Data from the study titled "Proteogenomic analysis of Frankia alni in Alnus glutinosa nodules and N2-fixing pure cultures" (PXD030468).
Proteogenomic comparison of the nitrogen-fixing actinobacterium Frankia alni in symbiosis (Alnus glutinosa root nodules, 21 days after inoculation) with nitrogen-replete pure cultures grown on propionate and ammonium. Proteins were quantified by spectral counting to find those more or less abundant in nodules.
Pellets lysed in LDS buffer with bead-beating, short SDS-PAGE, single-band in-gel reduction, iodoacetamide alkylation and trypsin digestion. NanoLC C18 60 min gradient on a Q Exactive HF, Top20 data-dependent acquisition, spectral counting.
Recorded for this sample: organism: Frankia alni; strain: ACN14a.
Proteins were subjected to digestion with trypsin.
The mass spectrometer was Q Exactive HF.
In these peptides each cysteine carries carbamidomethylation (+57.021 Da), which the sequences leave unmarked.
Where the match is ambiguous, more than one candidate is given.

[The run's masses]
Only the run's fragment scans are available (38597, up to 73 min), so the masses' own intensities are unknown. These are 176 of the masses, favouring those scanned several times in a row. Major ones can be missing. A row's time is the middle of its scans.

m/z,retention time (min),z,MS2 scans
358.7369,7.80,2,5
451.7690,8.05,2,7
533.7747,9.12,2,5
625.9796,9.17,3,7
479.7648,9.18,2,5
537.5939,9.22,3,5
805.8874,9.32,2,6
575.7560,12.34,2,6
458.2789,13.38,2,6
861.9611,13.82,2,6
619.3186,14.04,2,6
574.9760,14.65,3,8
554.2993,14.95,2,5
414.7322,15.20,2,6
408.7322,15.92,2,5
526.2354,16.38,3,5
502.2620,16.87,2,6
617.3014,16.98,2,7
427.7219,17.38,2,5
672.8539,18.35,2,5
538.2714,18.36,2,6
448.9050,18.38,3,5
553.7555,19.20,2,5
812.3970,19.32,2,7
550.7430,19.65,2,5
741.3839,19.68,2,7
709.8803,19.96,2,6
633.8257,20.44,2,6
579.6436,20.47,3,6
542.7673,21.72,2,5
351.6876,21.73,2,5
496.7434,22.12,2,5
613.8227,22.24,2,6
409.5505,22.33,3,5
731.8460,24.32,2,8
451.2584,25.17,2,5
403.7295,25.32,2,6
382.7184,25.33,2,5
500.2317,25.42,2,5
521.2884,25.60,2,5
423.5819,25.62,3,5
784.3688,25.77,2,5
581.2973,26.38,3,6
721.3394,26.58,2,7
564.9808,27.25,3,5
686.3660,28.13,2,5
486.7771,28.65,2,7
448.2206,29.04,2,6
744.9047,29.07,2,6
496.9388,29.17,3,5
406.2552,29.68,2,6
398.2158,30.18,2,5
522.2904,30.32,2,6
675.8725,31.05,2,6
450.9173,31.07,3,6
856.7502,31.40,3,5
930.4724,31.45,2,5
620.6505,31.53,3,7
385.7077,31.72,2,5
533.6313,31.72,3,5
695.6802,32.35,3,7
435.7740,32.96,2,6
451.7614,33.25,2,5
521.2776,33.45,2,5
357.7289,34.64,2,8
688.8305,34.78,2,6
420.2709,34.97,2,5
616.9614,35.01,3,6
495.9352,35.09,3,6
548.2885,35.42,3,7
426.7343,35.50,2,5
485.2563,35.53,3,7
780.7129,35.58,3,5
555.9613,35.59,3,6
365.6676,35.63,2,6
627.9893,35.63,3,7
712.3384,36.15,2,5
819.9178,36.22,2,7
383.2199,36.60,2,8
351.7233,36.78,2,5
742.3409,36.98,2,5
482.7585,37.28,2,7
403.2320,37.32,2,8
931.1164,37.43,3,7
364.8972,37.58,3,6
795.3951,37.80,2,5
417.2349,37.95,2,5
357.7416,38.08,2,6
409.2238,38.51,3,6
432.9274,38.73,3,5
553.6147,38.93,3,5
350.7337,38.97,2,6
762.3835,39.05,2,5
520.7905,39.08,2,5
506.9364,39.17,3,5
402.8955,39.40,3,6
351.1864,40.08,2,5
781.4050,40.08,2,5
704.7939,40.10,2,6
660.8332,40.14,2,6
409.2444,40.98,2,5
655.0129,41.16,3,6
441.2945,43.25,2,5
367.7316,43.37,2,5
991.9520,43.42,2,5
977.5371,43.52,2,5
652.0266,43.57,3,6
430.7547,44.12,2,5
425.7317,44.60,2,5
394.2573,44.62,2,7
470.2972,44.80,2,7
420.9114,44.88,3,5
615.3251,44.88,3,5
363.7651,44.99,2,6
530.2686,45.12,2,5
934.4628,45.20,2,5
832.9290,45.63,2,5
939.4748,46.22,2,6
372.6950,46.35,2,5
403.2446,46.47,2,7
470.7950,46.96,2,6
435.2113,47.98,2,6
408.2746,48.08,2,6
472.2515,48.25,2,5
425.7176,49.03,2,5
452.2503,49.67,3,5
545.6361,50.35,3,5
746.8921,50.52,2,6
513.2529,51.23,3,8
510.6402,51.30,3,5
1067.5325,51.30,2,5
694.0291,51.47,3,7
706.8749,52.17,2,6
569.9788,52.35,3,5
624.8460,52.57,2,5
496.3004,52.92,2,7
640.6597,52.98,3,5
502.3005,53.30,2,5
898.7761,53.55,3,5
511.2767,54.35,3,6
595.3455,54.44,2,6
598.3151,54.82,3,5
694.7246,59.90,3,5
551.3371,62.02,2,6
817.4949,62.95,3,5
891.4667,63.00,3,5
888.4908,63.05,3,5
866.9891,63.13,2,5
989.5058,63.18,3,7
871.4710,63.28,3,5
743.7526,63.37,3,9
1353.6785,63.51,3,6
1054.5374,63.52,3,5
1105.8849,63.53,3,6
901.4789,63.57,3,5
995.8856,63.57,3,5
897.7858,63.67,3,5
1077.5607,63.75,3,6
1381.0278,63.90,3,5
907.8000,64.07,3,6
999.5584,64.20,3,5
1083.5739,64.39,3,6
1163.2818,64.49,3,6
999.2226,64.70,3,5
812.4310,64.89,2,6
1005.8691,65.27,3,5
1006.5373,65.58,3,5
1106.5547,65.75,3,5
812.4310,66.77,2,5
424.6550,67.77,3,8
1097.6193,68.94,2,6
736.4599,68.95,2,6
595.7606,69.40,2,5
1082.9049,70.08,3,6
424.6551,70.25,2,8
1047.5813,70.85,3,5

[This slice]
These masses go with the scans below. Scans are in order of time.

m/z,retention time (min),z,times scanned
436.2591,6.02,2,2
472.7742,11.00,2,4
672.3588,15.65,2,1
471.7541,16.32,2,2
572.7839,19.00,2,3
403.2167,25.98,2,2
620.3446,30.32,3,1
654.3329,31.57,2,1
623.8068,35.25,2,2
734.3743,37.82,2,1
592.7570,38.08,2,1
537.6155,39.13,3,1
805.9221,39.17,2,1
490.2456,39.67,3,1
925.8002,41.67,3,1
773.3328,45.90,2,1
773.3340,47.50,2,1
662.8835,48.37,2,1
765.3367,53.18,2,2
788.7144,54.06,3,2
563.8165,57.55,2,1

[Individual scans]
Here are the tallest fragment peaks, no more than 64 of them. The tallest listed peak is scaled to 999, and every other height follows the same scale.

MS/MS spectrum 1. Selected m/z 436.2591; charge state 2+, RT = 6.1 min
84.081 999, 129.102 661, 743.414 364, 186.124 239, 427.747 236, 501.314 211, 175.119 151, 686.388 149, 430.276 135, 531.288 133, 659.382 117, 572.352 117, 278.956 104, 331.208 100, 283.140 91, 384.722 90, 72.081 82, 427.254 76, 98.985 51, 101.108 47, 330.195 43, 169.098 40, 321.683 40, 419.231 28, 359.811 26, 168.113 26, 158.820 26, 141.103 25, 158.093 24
Likeliest peptide: KGNAAVGVR
Assignment confidence: 99%
Could also be: -
Peak labels: imm V = 72.081 | imm K-NH3 = 84.081 | a1 = 101.108 | y1-NH3 = 158.093 | b2-H2O = 168.113 | b2-NH3 = 169.098 | y1 = 175.119 | b2 = 186.124 | b3-NH3 = 283.140 | y3 = 331.208 | precursor-H2O²⁺ = 427.254 | precursor-NH3²⁺ = 427.747 | y4 = 430.276 | y5 = 501.314 | y6 = 572.352 | y7 = 686.388 | y8 = 743.414

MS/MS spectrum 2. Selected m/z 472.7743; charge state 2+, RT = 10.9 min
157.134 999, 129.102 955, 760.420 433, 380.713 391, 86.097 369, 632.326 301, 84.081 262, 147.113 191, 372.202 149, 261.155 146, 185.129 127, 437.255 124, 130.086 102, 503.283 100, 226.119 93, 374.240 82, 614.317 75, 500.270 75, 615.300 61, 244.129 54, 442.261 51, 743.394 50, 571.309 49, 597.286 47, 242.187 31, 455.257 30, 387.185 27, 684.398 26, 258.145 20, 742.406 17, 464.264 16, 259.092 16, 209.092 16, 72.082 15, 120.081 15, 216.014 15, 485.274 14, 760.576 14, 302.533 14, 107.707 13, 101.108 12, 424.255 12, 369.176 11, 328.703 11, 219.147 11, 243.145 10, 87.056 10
Likeliest peptide: KEIAELNK
Assignment confidence: 75%
Could also be: EKEIALNK (prob. 10%)
More than one sequence is compatible with the scan.
Peak labels for the leading candidate: imm K-NH3 = 84.081 | imm L/I = 86.097 | imm N = 87.056 | a1 = 101.108 | y1-H2O = 129.102 | y1-NH3 = 130.086 | y1 = 147.113 | y2-H2O = 243.145 | y2-NH3 = 244.129 | b2 = 258.145 | y2 = 261.155 | y3 = 374.240 | b4-H2O = 424.255 | precursor-NH3²⁺ = 464.264 | y4-H2O = 485.274 | y4 = 503.283 | b5 = 571.309 | b6 = 684.398

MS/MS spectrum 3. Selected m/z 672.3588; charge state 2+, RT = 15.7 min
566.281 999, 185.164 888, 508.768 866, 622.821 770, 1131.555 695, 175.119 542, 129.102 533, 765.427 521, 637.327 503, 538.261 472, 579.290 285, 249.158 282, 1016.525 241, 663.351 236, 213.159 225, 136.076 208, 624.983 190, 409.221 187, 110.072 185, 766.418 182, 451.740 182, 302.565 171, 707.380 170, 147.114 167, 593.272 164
Likeliest peptide: VLDGGHKVEAYR
Assignment confidence: 99%
Could also be: -
Peak labels: imm H = 110.072 | imm Y = 136.076 | y1 = 175.119 | a2 = 185.164 | b2 = 213.159 | y3 = 409.221 | y7²⁺ = 451.740 | y9²⁺ = 508.768 | y4 = 538.261 | y10²⁺ = 566.281 | b6 = 579.290 | y11²⁺ = 622.821 | y5 = 637.327 | precursor-H2O²⁺ = 663.351 | b7 = 707.380 | y6 = 765.427 | y9 = 1016.525 | y10 = 1131.555

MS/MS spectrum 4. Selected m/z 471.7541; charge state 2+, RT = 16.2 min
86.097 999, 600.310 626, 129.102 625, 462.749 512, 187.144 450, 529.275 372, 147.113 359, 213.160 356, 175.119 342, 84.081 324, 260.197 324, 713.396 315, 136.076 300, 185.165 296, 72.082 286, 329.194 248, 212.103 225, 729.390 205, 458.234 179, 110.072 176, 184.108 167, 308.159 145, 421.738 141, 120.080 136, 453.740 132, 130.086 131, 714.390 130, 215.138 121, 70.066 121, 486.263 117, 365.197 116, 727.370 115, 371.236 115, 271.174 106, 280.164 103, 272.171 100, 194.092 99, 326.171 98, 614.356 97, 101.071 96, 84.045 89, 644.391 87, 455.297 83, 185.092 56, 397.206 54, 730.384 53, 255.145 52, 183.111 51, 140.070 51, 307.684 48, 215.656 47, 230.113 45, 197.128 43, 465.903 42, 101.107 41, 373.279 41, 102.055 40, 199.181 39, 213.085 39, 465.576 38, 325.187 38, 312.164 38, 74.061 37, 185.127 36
Likeliest peptide: QTLAAEGPR
Assignment confidence: 95%
Could also be: -
Peak labels: imm P = 70.066 | imm T = 74.061 | imm E-H2O = 84.045 | imm L/I = 86.097 | a1 = 101.071 | imm E = 102.055 | y1 = 175.119 | internal LA = 185.127 | internal TL-CO = 187.144 | internal TL-H2O = 197.128 | b2-H2O = 212.103 | b2-NH3 = 213.085 | internal TL = 215.138 | b2 = 230.113 | y2-NH3 = 255.145 | y2 = 272.171 | y3-NH3 = 312.164 | b3-H2O = 325.187 | b3-NH3 = 326.171 | y3 = 329.194 | b4-NH3 = 397.206 | y4 = 458.234 | precursor-H2O²⁺ = 462.749 | y5 = 529.275 | y6 = 600.310 | y7 = 713.396

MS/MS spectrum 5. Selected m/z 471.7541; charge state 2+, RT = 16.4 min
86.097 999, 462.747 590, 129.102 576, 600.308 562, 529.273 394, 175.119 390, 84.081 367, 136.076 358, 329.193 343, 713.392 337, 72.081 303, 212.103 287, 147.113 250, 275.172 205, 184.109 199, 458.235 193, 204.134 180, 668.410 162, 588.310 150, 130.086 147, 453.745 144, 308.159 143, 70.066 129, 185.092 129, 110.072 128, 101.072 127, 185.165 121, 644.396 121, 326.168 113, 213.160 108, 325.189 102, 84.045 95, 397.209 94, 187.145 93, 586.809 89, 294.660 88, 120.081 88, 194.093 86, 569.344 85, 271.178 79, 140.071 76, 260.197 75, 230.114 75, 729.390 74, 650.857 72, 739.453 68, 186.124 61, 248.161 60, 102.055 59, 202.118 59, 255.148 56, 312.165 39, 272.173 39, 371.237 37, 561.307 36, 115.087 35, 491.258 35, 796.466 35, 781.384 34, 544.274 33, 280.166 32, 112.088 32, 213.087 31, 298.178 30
Same precursor as scan 4 and at about the same time. The peaks in common include that scan's b2, y1, y2, y3, y4, y5, y6 and y7.
Likeliest peptide: QTLAAEGPR
Assignment confidence: 95%
Could also be: -
Peak labels: imm P = 70.066 | imm E-H2O = 84.045 | imm L/I = 86.097 | a1 = 101.072 | imm E = 102.055 | imm R-NH3 = 112.088 | y1 = 175.119 | a2 = 202.118 | b2-H2O = 212.103 | b2-NH3 = 213.087 | b2 = 230.114 | y2-NH3 = 255.148 | y2 = 272.173 | y3-NH3 = 312.165 | b3-H2O = 325.189 | b3-NH3 = 326.168 | y3 = 329.193 | b4-NH3 = 397.209 | y4 = 458.235 | precursor-H2O²⁺ = 462.747 | y5 = 529.273 | y6 = 600.308 | y7 = 713.392

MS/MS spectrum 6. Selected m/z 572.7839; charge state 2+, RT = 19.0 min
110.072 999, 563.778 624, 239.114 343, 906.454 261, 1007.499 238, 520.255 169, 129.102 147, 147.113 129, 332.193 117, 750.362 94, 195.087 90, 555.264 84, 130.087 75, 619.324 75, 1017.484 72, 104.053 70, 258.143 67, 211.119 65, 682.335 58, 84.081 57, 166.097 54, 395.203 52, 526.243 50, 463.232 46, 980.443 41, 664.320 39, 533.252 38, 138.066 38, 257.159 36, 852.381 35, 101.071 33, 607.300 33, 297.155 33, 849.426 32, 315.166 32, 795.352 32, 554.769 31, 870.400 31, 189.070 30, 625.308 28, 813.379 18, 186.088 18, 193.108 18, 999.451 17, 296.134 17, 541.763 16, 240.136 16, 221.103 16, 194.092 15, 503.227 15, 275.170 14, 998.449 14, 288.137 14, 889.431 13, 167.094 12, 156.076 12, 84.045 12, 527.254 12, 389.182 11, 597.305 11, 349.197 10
Likeliest peptide: HTGVMVGMGQK
Assignment confidence: 99%
Could also be: -
Peak labels: imm Q-NH3 = 84.045 | imm K-NH3 = 84.081 | imm Q = 101.071 | imm M = 104.053 | imm H = 110.072 | y1-H2O = 129.102 | y1-NH3 = 130.087 | y1 = 147.113 | internal GQ = 186.088 | internal GM = 189.070 | a2 = 211.119 | b2-H2O = 221.103 | b2 = 239.114 | y2-H2O = 257.159 | y2-NH3 = 258.143 | y2 = 275.170 | internal GVM = 288.137 | b3 = 296.134 | y3-NH3 = 315.166 | y3 = 332.193 | internal TGVM = 389.182 | b4 = 395.203 | y4 = 463.232 | y5-NH3 = 503.227 | y5 = 520.255 | b5 = 526.243 | precursor-H2O²⁺ = 563.778 | b6-H2O = 607.300 | y6 = 619.324 | b6 = 625.308 | b7-H2O = 664.320 | b7 = 682.335 | y7 = 750.362 | b8-H2O = 795.352 | b8 = 813.379 | y8 = 849.426 | b9-H2O = 852.381 | b9 = 870.400 | y9-NH3 = 889.431 | y9 = 906.454 | b10-H2O = 980.443 | b10 = 998.449 | b10 iso1 = 999.451 | y10 = 1007.499

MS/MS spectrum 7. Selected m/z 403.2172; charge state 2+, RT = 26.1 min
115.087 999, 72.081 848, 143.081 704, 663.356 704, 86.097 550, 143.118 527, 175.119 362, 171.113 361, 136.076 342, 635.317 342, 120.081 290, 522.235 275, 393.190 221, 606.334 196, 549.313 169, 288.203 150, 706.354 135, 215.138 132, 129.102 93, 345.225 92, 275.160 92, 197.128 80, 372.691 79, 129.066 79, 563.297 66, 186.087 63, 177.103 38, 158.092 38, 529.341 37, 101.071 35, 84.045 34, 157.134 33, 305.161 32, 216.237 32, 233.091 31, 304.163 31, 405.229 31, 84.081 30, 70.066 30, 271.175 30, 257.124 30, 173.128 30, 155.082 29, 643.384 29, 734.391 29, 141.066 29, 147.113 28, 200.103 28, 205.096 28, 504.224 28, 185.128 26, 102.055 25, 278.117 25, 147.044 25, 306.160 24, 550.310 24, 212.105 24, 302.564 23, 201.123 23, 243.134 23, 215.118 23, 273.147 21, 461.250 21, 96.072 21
Likeliest peptide: AAGGFGGIR
Assignment confidence: 75%
Could also be: -
Peak labels: imm L/I = 86.097 | internal AG-CO = 101.071 | a2 = 115.087 | imm F = 120.081 | internal AG = 129.066 | b2 = 143.081 | internal GI-CO = 143.118 | y1-NH3 = 158.092 | internal GI = 171.113 | y1 = 175.119 | internal GF-CO = 177.103 | internal AGG = 186.087 | b3 = 200.103 | internal GF = 205.096 | b4 = 257.124 | y2-NH3 = 271.175 | y5²⁺ = 275.160 | y2 = 288.203 | y3 = 345.225 | y5 = 549.313 | y6 = 606.334 | y7 = 663.356 | y8 = 734.391

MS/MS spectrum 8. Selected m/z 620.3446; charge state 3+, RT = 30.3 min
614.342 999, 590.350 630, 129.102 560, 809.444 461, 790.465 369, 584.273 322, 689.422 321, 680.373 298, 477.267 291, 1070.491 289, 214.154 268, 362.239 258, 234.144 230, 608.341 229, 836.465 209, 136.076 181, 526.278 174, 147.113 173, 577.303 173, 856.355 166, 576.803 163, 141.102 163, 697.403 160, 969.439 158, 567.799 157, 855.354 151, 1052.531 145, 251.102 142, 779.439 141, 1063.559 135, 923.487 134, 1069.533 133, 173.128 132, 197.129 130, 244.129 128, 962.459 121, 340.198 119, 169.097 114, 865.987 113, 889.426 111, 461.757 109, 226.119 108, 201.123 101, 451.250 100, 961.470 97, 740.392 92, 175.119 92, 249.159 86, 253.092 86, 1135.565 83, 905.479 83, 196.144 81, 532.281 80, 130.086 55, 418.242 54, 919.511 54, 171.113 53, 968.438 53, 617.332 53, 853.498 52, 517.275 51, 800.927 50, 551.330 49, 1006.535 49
Likeliest peptide: QIGRLEVGSETVIDKSK
Assignment confidence: 99%
Could also be: -
Peak labels: y1-H2O = 129.102 | y1-NH3 = 130.086 | y1 = 147.113 | internal IG = 171.113 | internal TV-CO = 173.128 | internal TV = 201.123 | a2 = 214.154 | y2 = 234.144 | internal DK = 244.129 | b6-H2O²⁺ = 340.198 | y3 = 362.239 | b8-H2O²⁺ = 418.242 | y8-H2O²⁺ = 451.250 | b9-H2O²⁺ = 461.757 | y4 = 477.267 | b10-H2O²⁺ = 526.278 | y10²⁺ = 532.281 | b5-NH3 = 551.330 | b11-H2O²⁺ = 576.803 | b11-NH3²⁺ = 577.303 | y5 = 590.350 | precursor-H2O³⁺ = 614.342 | b6-NH3 = 680.373 | y6 = 689.422 | b6 = 697.403 | b14-H2O²⁺ = 740.392 | b7-NH3 = 779.439 | y7 = 790.465 | y15-NH3²⁺ = 800.927 | y15²⁺ = 809.444 | b8-NH3 = 836.465 | b8 = 853.498 | y16²⁺ = 865.987 | y8 = 919.511 | b9-NH3 = 923.487 | y9 = 1006.535 | b10-NH3 = 1052.531 | y10 = 1063.559

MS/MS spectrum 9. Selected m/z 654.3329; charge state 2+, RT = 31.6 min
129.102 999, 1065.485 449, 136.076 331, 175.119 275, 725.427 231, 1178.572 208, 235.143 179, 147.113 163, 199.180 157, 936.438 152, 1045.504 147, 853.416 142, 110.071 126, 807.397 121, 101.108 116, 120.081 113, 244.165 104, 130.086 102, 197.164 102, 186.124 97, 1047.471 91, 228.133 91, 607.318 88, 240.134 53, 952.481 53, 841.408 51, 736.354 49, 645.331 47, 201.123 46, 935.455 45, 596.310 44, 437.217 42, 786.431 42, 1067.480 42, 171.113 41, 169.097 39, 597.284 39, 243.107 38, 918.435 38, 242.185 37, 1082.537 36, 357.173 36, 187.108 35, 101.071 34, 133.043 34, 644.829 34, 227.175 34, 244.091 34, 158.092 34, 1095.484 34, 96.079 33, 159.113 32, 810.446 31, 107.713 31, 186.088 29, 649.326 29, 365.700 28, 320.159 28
Likeliest peptide: unknown

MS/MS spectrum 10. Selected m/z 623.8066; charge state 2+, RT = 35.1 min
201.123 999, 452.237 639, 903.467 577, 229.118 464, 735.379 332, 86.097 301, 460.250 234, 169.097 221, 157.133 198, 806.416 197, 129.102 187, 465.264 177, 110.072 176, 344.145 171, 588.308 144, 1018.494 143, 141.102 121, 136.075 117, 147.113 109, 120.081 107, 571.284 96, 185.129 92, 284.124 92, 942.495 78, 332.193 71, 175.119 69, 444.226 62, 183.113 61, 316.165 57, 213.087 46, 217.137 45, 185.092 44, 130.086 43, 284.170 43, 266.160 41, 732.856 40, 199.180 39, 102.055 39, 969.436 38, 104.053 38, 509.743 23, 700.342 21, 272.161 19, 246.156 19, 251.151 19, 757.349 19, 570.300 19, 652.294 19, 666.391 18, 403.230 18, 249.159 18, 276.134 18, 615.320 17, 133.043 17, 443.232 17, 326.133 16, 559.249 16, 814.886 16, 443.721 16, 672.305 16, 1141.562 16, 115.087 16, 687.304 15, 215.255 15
Likeliest peptide: DLDPAFQGAGQK
Assignment confidence: 99%
Could also be: -
Peak labels: imm L/I = 86.097 | imm F = 120.081 | y1-H2O = 129.102 | y1-NH3 = 130.086 | internal PA-CO = 141.102 | y1 = 147.113 | internal PA = 169.097 | internal DP-CO = 185.092 | a2 = 201.123 | internal DP = 213.087 | b2 = 229.118 | internal FQ = 276.134 | internal DPA = 284.124 | internal PAF = 316.165 | b3-H2O = 326.133 | y3 = 332.193 | b3 = 344.145 | y4 = 403.230 | y9-NH3²⁺ = 443.721 | internal PAFQ = 444.226 | y9²⁺ = 452.237 | y5 = 460.250 | y6-NH3 = 571.284 | y6 = 588.308 | y7 = 735.379 | y8 = 806.416 | y9 = 903.467 | y10 = 1018.494

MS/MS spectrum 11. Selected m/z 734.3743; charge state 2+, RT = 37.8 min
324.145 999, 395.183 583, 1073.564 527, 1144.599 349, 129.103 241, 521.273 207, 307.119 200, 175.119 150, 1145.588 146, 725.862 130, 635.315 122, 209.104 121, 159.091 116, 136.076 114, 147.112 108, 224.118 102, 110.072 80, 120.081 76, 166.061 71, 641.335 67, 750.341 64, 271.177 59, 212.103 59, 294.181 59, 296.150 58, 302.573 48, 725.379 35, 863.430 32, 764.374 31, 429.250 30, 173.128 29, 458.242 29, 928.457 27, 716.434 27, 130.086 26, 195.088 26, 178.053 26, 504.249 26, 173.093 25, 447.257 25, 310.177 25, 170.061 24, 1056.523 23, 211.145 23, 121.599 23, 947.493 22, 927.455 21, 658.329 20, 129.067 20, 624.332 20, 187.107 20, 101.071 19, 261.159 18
Likeliest peptide: WHAPLIDNPNYK
Assignment confidence: 99%
Could also be: -
Peak labels: imm H = 110.072 | y1-H2O = 129.103 | y1-NH3 = 130.086 | imm Y = 136.076 | y1 = 147.112 | imm W = 159.091 | internal HA = 209.104 | internal PL = 211.145 | internal NP = 212.103 | a2 = 296.150 | y2 = 310.177 | b2 = 324.145 | b3 = 395.183 | y4-NH3 = 504.249 | y4 = 521.273 | y5 = 635.315 | y11²⁺ = 641.335 | precursor-NH3²⁺ = 725.862 | y6 = 750.341 | y7 = 863.430 | y9 = 1073.564 | y10 = 1144.599

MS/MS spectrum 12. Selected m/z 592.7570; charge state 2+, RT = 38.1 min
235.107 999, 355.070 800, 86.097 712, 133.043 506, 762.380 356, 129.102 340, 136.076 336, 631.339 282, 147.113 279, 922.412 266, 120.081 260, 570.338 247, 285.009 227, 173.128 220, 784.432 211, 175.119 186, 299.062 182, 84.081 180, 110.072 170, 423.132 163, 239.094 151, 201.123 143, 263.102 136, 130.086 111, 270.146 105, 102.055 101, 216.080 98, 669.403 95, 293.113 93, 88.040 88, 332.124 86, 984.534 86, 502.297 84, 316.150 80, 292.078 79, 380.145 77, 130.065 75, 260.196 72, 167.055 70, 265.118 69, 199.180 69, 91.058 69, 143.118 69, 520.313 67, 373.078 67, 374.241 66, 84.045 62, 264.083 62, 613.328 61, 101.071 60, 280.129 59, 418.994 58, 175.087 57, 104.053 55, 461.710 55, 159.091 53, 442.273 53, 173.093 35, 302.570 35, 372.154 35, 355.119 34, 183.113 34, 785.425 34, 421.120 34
Likeliest peptide: DFCMEQNIK
Assignment confidence: 99%
Could also be: -
Peak labels: imm E-H2O = 84.045 | imm K-NH3 = 84.081 | imm L/I = 86.097 | a1 = 88.040 | imm Q = 101.071 | imm E = 102.055 | imm M = 104.053 | imm F = 120.081 | y1-H2O = 129.102 | y1-NH3 = 130.086 | imm C(cam) = 133.043 | y1 = 147.113 | a2 = 235.107 | y2 = 260.196 | b2 = 263.102 | internal CM-CO = 264.083 | internal CM = 292.078 | y3 = 374.241 | internal CME = 421.120 | b3 = 423.132 | y7²⁺ = 461.710 | y4 = 502.297 | y5-H2O = 613.328 | y5 = 631.339 | y6 = 762.380 | y7 = 922.412

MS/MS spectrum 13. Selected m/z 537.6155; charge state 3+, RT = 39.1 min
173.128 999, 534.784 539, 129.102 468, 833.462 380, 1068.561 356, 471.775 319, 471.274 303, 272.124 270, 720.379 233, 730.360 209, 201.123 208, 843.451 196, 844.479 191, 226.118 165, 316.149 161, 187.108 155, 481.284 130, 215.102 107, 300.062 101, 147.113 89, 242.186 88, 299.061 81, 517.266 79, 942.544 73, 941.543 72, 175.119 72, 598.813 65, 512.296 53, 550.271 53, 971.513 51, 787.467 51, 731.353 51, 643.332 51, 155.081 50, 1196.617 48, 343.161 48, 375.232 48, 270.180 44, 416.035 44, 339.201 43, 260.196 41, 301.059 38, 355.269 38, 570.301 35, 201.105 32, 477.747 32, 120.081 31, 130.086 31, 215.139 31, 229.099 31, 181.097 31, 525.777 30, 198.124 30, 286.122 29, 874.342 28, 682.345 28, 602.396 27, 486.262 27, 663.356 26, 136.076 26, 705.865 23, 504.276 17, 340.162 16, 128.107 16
Likeliest peptide: TVDVGAPQLSMHSIR
Assignment confidence: 99%
Could also be: -
Peak labels: a2 = 173.128 | y1 = 175.119 | internal VD-CO = 187.108 | internal PQ-CO = 198.124 | b2 = 201.123 | internal VD = 215.102 | internal PQ = 226.118 | internal DVG = 272.124 | b3 = 316.149 | internal PQL = 339.201 | internal DVGA = 343.161 | y3 = 375.232 | y8-NH3²⁺ = 477.747 | y8²⁺ = 486.262 | y4 = 512.296 | y9-H2O²⁺ = 525.777 | y9²⁺ = 534.784 | y10²⁺ = 570.301 | y11²⁺ = 598.813 | y5 = 643.332 | y13²⁺ = 705.865 | y6 = 730.360 | y7 = 843.451 | y8 = 971.513 | y9 = 1068.561 | y11 = 1196.617

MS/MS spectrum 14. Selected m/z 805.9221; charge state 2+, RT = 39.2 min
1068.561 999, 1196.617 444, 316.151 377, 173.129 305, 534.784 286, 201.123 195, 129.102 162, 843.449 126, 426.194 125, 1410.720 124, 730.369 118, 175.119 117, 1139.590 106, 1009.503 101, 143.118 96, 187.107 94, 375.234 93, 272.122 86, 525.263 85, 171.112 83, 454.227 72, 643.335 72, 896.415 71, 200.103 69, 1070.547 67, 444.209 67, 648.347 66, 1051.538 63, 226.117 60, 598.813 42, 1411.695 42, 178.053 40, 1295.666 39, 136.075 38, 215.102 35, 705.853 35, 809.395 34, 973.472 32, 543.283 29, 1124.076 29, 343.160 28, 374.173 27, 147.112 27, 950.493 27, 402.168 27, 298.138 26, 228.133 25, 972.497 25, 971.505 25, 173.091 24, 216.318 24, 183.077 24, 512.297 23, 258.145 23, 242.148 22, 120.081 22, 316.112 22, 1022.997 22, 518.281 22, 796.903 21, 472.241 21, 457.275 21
The same neutral mass as scan 13, in a different charge state and at about the same time. Recurring here: scan 13's y6, y7, y8, y9, y9²⁺, y11, y11²⁺ and y13²⁺.
Likeliest peptide: TVDVGAPQLSMHSIR
Assignment confidence: 99%
Could also be: -
Peak labels: a2 = 173.129 | y1 = 175.119 | internal VD-CO = 187.107 | b2 = 201.123 | internal VD = 215.102 | internal PQ = 226.117 | internal VGA = 228.133 | internal QL = 242.148 | internal DVG = 272.122 | b3-H2O = 298.138 | b3 = 316.151 | internal DVGA = 343.160 | y3 = 375.234 | b5-H2O = 454.227 | b5 = 472.241 | y4 = 512.297 | b6-H2O = 525.263 | y9²⁺ = 534.784 | b6 = 543.283 | y11²⁺ = 598.813 | y5 = 643.335 | y12²⁺ = 648.347 | y13²⁺ = 705.853 | y6 = 730.369 | precursor-H2O²⁺ = 796.903 | y7 = 843.449 | b10-H2O = 950.493 | y8 = 971.505 | y9-NH3 = 1051.538 | y9 = 1068.561 | y10 = 1139.590 | y11 = 1196.617 | y13 = 1410.720

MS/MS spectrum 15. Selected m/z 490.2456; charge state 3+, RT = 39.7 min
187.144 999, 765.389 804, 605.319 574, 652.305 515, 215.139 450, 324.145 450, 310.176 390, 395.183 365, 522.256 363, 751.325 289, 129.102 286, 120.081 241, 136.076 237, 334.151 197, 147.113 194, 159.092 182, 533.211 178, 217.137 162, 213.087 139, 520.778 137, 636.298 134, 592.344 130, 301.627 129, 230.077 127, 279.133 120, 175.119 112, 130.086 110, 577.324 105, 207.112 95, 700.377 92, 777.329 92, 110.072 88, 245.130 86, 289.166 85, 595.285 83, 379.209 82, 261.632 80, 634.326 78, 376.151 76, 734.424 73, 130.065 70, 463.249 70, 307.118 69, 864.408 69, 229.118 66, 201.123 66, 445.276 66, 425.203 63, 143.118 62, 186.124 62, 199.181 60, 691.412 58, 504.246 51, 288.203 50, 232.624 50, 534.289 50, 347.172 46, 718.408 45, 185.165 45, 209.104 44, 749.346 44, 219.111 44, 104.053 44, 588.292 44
Against scan 11, the neutral mass is about 0.98 Da heavier. Recurring here: that scan's b2, b3, y1 and y2. Shifted by that mass: that scan's y4 to 522.256, y5 to 636.298, y6 to 751.325, y7 to 864.408.
Likeliest peptide: WHAPLIDNPN[Deamidated]YK
Assignment confidence: 99%
Could also be: -
Peak labels: imm H = 110.072 | y1-H2O = 129.102 | y1-NH3 = 130.086 | imm Y = 136.076 | y1 = 147.113 | imm W = 159.092 | y4²⁺ = 261.632 | y2 = 310.176 | b2 = 324.145 | internal PN[Deamidated]Y = 376.151 | b3 = 395.183 | y3 = 425.203 | y4-H2O = 504.246 | y4 = 522.256 | a5 = 577.324 | b5 = 605.319 | y5 = 636.298 | b6 = 718.408 | y6 = 751.325 | y7 = 864.408

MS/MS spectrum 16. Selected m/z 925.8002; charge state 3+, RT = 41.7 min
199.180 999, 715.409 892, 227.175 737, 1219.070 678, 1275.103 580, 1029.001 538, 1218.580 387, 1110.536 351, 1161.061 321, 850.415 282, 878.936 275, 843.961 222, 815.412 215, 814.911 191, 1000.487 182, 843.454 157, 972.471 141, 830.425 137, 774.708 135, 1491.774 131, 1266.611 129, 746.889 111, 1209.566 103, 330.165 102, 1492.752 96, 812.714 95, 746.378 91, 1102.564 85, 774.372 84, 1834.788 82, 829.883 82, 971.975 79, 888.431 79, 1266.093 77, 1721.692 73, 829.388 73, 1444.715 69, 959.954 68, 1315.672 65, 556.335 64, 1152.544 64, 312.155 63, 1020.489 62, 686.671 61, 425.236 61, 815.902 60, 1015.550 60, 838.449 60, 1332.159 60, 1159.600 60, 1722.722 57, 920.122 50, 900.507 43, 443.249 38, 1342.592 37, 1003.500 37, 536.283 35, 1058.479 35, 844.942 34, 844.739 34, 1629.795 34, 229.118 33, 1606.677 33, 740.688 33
Likeliest peptide: IIIDTYGGWGAHGGGAFSGKDPTKVDR
Assignment confidence: 99%
Could also be: -
Peak labels: a2 = 199.180 | b2 = 227.175 | internal ID = 229.118 | internal IDT-H2O = 312.155 | internal IDT = 330.165 | internal IIDT = 443.249 | b5 = 556.335 | y6 = 715.409 | y15²⁺ = 746.378 | y24³⁺ = 812.714 | y16²⁺ = 814.911 | y16²⁺ iso1 = 815.412 | y7 = 830.425 | y17²⁺ = 850.415 | y18²⁺ = 878.936 | precursor-NH3³⁺ = 920.122 | y19²⁺ = 971.975 | y19²⁺ iso1 = 972.471 | y20²⁺ = 1000.487 | y9 = 1015.550 | y21-NH3²⁺ = 1020.489 | y21²⁺ = 1029.001 | y10 = 1102.564 | y22²⁺ = 1110.536 | y23-NH3²⁺ = 1152.544 | y23²⁺ = 1161.061 | y24-H2O²⁺ = 1209.566 | y24²⁺ = 1218.580 | y25-H2O²⁺ = 1266.093 | b12-H2O = 1266.611 | y25²⁺ = 1275.103 | y15 = 1491.774

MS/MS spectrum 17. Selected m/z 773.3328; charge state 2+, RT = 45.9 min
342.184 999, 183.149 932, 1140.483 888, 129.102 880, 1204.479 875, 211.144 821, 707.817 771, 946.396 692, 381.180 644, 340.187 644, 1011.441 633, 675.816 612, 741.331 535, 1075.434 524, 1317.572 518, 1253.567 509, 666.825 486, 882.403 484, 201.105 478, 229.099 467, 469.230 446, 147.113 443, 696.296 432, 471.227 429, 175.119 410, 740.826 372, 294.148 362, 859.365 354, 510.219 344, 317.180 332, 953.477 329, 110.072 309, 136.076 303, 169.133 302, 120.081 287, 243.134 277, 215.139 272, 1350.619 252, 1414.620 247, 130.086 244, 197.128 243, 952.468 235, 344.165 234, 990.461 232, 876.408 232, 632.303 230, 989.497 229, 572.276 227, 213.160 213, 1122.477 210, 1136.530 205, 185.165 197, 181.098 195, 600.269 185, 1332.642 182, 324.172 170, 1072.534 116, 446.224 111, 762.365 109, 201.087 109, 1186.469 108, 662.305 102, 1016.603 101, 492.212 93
Likeliest peptide: MPLEESYWESM[Oxidation]K
Assignment confidence: 85%
Could also be: MPLEESYWDTM[Oxidation]K (prob. 10%)
More than one sequence is compatible with the scan.
Peak labels for the leading candidate: y1-H2O = 129.102 | y1-NH3 = 130.086 | imm Y = 136.076 | y1 = 147.113 | a2 = 201.105 | b2 = 229.099 | y2 = 294.148 | y3-CH4SO = 317.180 | b3-H2O = 324.172 | internal PLE = 340.187 | b3 = 342.184 | y3 = 381.180 | y4-CH4SO = 446.224 | internal PLEE = 469.230 | b4 = 471.227 | y4-H2O = 492.212 | y4 = 510.219 | a5 = 572.276 | b5 = 600.269 | y5-CH4SO = 632.303 | y11-CH4SO²⁺ = 675.816 | y5 = 696.296 | y11²⁺ = 707.817 | precursor-CH4SO²⁺ = 741.331 | y6 = 859.365 | y7-CH4SO = 882.403 | y7 = 946.396 | y8-CH4SO = 1011.441 | y8 = 1075.434 | y9-CH4SO = 1140.483 | y9-H2O = 1186.469 | y9 = 1204.479 | y10-CH4SO = 1253.567 | y10 = 1317.572 | y11-CH4SO = 1350.619 | y11 = 1414.620

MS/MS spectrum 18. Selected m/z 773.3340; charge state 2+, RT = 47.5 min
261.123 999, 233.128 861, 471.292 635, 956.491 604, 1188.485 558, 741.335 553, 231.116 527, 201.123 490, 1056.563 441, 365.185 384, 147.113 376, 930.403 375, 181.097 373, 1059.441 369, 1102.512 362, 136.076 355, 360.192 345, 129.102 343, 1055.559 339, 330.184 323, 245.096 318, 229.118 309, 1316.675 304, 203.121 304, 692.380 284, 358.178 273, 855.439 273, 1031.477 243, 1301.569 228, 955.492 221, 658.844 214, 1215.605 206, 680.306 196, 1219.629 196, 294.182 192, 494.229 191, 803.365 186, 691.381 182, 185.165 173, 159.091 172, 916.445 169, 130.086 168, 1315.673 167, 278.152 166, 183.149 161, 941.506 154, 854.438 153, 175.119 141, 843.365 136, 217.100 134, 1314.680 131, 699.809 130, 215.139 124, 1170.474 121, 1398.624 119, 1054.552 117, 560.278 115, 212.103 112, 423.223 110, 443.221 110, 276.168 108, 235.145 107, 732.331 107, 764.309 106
Likeliest peptide: M[Oxidation]PLEESYWESMK
Assignment confidence: 90%
Could also be: M[Oxidation]PLEESYWDTMK (prob. 5%)
More than one sequence is compatible with the scan.
Peak labels for the leading candidate: y1-H2O = 129.102 | y1-NH3 = 130.086 | imm Y = 136.076 | y1 = 147.113 | imm W = 159.091 | b2-CH4SO = 181.097 | a2 = 217.100 | b2 = 245.096 | y2-NH3 = 261.123 | y2 = 278.152 | b3-CH4SO = 294.182 | a3 = 330.184 | b3 = 358.178 | y3 = 365.185 | b4-CH4SO = 423.223 | y4 = 494.229 | y5 = 680.306 | y11²⁺ = 699.809 | precursor-CH4SO²⁺ = 741.335 | y6 = 843.365 | y7 = 930.403 | y8 = 1059.441 | y9-H2O = 1170.474 | y9 = 1188.485 | y10 = 1301.569 | y11 = 1398.624

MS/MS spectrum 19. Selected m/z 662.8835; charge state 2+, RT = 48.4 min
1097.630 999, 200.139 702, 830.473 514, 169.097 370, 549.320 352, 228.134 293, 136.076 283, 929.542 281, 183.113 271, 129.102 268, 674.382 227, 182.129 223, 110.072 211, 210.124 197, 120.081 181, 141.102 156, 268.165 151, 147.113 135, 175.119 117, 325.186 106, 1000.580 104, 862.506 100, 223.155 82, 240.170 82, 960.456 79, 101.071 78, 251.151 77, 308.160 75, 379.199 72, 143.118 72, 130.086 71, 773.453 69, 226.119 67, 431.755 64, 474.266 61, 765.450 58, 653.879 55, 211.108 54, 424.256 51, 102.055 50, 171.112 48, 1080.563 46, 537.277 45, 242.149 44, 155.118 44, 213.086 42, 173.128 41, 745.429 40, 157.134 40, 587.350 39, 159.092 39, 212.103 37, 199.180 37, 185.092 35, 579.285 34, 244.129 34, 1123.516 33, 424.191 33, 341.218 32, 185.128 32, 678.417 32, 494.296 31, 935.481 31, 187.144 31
Likeliest peptide: QVPAVGVSLGIER
Assignment confidence: 99%
Could also be: -
Peak labels: a1 = 101.071 | imm E = 102.055 | internal PA-CO = 141.102 | internal AV-CO = 143.118 | internal PA = 169.097 | internal AV = 171.112 | y1 = 175.119 | a2 = 200.139 | b2-H2O = 210.124 | b2-NH3 = 211.108 | internal GVS-H2O = 226.119 | b2 = 228.134 | internal GVS = 244.129 | internal VPA = 268.165 | b3-NH3 = 308.160 | b3 = 325.186 | b4-NH3 = 379.199 | internal PAVGV = 424.256 | y4 = 474.266 | y11²⁺ = 549.320 | y5 = 587.350 | precursor-H2O²⁺ = 653.879 | y6 = 674.382 | y7 = 773.453 | y8 = 830.473 | y9 = 929.542 | y10 = 1000.580 | y11 = 1097.630

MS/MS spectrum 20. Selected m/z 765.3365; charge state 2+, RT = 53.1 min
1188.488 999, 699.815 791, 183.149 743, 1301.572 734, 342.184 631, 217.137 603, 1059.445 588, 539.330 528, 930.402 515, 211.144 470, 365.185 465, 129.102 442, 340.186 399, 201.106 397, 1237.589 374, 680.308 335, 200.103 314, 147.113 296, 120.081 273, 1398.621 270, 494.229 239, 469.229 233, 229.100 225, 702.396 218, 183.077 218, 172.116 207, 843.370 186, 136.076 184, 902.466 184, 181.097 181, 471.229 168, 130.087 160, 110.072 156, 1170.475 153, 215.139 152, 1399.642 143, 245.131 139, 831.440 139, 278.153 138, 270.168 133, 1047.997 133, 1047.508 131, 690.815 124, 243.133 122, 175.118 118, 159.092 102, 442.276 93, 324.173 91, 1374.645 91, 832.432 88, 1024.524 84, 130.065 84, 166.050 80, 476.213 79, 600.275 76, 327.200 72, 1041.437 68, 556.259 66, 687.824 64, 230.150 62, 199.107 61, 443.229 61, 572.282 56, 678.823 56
Relative to scan 17, the neutral mass is about 15.99 Da lighter. The peaks in common include that scan's b2, b3, b4, b5 and y1. Moved by the same mass: that scan's y2 to 278.153, y3 to 365.185, y4 to 494.229, y5 to 680.308, y6 to 843.370.
Likeliest peptide: MPLEESYWESMK
Assignment confidence: 98%
Could also be: -
Peak labels: y1-H2O = 129.102 | y1-NH3 = 130.087 | imm Y = 136.076 | y1 = 147.113 | imm W = 159.092 | internal PL-CO = 183.149 | a2 = 201.106 | internal PL = 211.144 | internal LE-CO = 215.139 | b2 = 229.100 | internal LE = 243.133 | y2 = 278.153 | b3-H2O = 324.173 | internal PLE = 340.186 | b3 = 342.184 | y3 = 365.185 | a4 = 443.229 | internal PLEE = 469.229 | b4 = 471.229 | y4-H2O = 476.213 | y4 = 494.229 | internal PLEES = 556.259 | b5 = 600.275 | y5 = 680.308 | y11-H2O²⁺ = 690.815 | y11²⁺ = 699.815 | y6 = 843.370 | y7 = 930.402 | y8-H2O = 1041.437 | y8 = 1059.445 | y9-H2O = 1170.475 | y9 = 1188.488 | y10 = 1301.572 | y11 = 1398.621

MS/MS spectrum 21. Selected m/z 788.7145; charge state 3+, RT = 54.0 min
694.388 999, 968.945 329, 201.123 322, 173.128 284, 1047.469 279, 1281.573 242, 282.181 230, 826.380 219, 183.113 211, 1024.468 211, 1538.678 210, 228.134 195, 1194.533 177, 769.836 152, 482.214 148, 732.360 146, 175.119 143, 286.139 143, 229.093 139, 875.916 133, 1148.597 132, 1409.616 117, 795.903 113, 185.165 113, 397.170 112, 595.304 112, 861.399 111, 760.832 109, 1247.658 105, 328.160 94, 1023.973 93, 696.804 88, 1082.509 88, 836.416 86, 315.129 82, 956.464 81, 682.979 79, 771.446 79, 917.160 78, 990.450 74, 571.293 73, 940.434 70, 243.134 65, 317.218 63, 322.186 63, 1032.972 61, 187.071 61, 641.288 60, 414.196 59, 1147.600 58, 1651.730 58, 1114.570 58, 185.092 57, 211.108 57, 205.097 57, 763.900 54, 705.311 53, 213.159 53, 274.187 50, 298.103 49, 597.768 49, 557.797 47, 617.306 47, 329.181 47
Likeliest peptide: VTVQGEVIEQSFGEEHLCFR
Assignment confidence: 99%
Could also be: -
Peak labels: a2 = 173.128 | y1 = 175.119 | b2-H2O = 183.113 | internal VI-CO = 185.165 | internal GE = 187.071 | b2 = 201.123 | internal FG = 205.097 | internal VI = 213.159 | internal VQ = 228.134 | internal IE = 243.134 | b3-H2O = 282.181 | internal GEV = 286.139 | internal QGE = 315.129 | y2 = 322.186 | internal TVQ = 329.181 | internal VQGE = 414.196 | y3 = 482.214 | y4 = 595.304 | y9²⁺ = 597.768 | y10²⁺ = 641.288 | y11-NH3²⁺ = 696.804 | y11²⁺ = 705.311 | y5 = 732.360 | y12-H2O²⁺ = 760.832 | y12²⁺ = 769.836 | y13²⁺ = 826.380 | y6 = 861.399 | y14²⁺ = 875.916 | y15²⁺ = 940.434 | y16²⁺ = 968.945 | y7 = 990.450 | y17-H2O²⁺ = 1023.973 | y17-NH3²⁺ = 1024.468 | y17²⁺ = 1032.972 | y8 = 1047.469 | y18²⁺ = 1082.509 | y9 = 1194.533 | y10 = 1281.573 | y11 = 1409.616 | y12 = 1538.678 | y13 = 1651.730

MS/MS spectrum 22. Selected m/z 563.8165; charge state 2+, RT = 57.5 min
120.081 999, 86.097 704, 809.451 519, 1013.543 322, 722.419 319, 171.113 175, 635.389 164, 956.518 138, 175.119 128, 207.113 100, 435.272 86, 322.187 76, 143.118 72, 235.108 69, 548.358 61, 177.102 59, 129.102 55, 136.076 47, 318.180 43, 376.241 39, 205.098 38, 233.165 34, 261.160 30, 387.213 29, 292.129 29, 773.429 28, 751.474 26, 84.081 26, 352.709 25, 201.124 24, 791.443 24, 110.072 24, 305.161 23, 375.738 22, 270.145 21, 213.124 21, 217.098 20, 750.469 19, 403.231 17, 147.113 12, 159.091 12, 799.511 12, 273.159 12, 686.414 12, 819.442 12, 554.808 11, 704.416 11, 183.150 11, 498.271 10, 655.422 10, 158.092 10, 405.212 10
Likeliest peptide: LGFSSSLLFR
Assignment confidence: 99%
Could also be: -
Peak labels: imm L/I = 86.097 | imm F = 120.081 | a2 = 143.118 | y1-NH3 = 158.092 | b2 = 171.113 | y1 = 175.119 | internal GF-CO = 177.102 | internal SL = 201.124 | internal GF = 205.098 | internal FS-CO = 207.113 | internal FS-H2O = 217.098 | internal LF-CO = 233.165 | internal FS = 235.108 | internal LF = 261.160 | internal GFS = 292.129 | y2-NH3 = 305.161 | b3 = 318.180 | y2 = 322.187 | y6-H2O²⁺ = 352.709 | b4 = 405.212 | y3 = 435.272 | y9-H2O²⁺ = 498.271 | y4 = 548.358 | precursor-H2O²⁺ = 554.808 | y5 = 635.389 | y6-H2O = 704.416 | y6 = 722.419 | y7-H2O = 791.443 | y7 = 809.451 | y8 = 956.518 | y9 = 1013.543

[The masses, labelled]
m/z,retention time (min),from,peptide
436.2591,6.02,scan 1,KGNAAVGVR
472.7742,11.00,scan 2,KEIAELNK (uncertain)
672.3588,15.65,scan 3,VLDGGHKVEAYR
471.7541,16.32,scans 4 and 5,QTLAAEGPR
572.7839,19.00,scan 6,HTGVMVGMGQK
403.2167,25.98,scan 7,AAGGFGGIR (uncertain)
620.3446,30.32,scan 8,QIGRLEVGSETVIDKSK
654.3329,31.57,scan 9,unassigned
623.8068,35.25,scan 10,DLDPAFQGAGQK
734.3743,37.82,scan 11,WHAPLIDNPNYK
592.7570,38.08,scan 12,DFCMEQNIK
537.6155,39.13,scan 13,TVDVGAPQLSMHSIR
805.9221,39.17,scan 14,TVDVGAPQLSMHSIR
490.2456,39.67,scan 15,WHAPLIDNPN[Deamidated]YK
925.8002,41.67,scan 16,IIIDTYGGWGAHGGGAFSGKDPTKVDR
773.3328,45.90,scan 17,MPLEESYWESM[Oxidation]K
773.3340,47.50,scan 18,M[Oxidation]PLEESYWESMK
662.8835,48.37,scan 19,QVPAVGVSLGIER
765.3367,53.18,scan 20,MPLEESYWESMK
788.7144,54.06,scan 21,VTVQGEVIEQSFGEEHLCFR
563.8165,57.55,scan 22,LGFSSSLLFR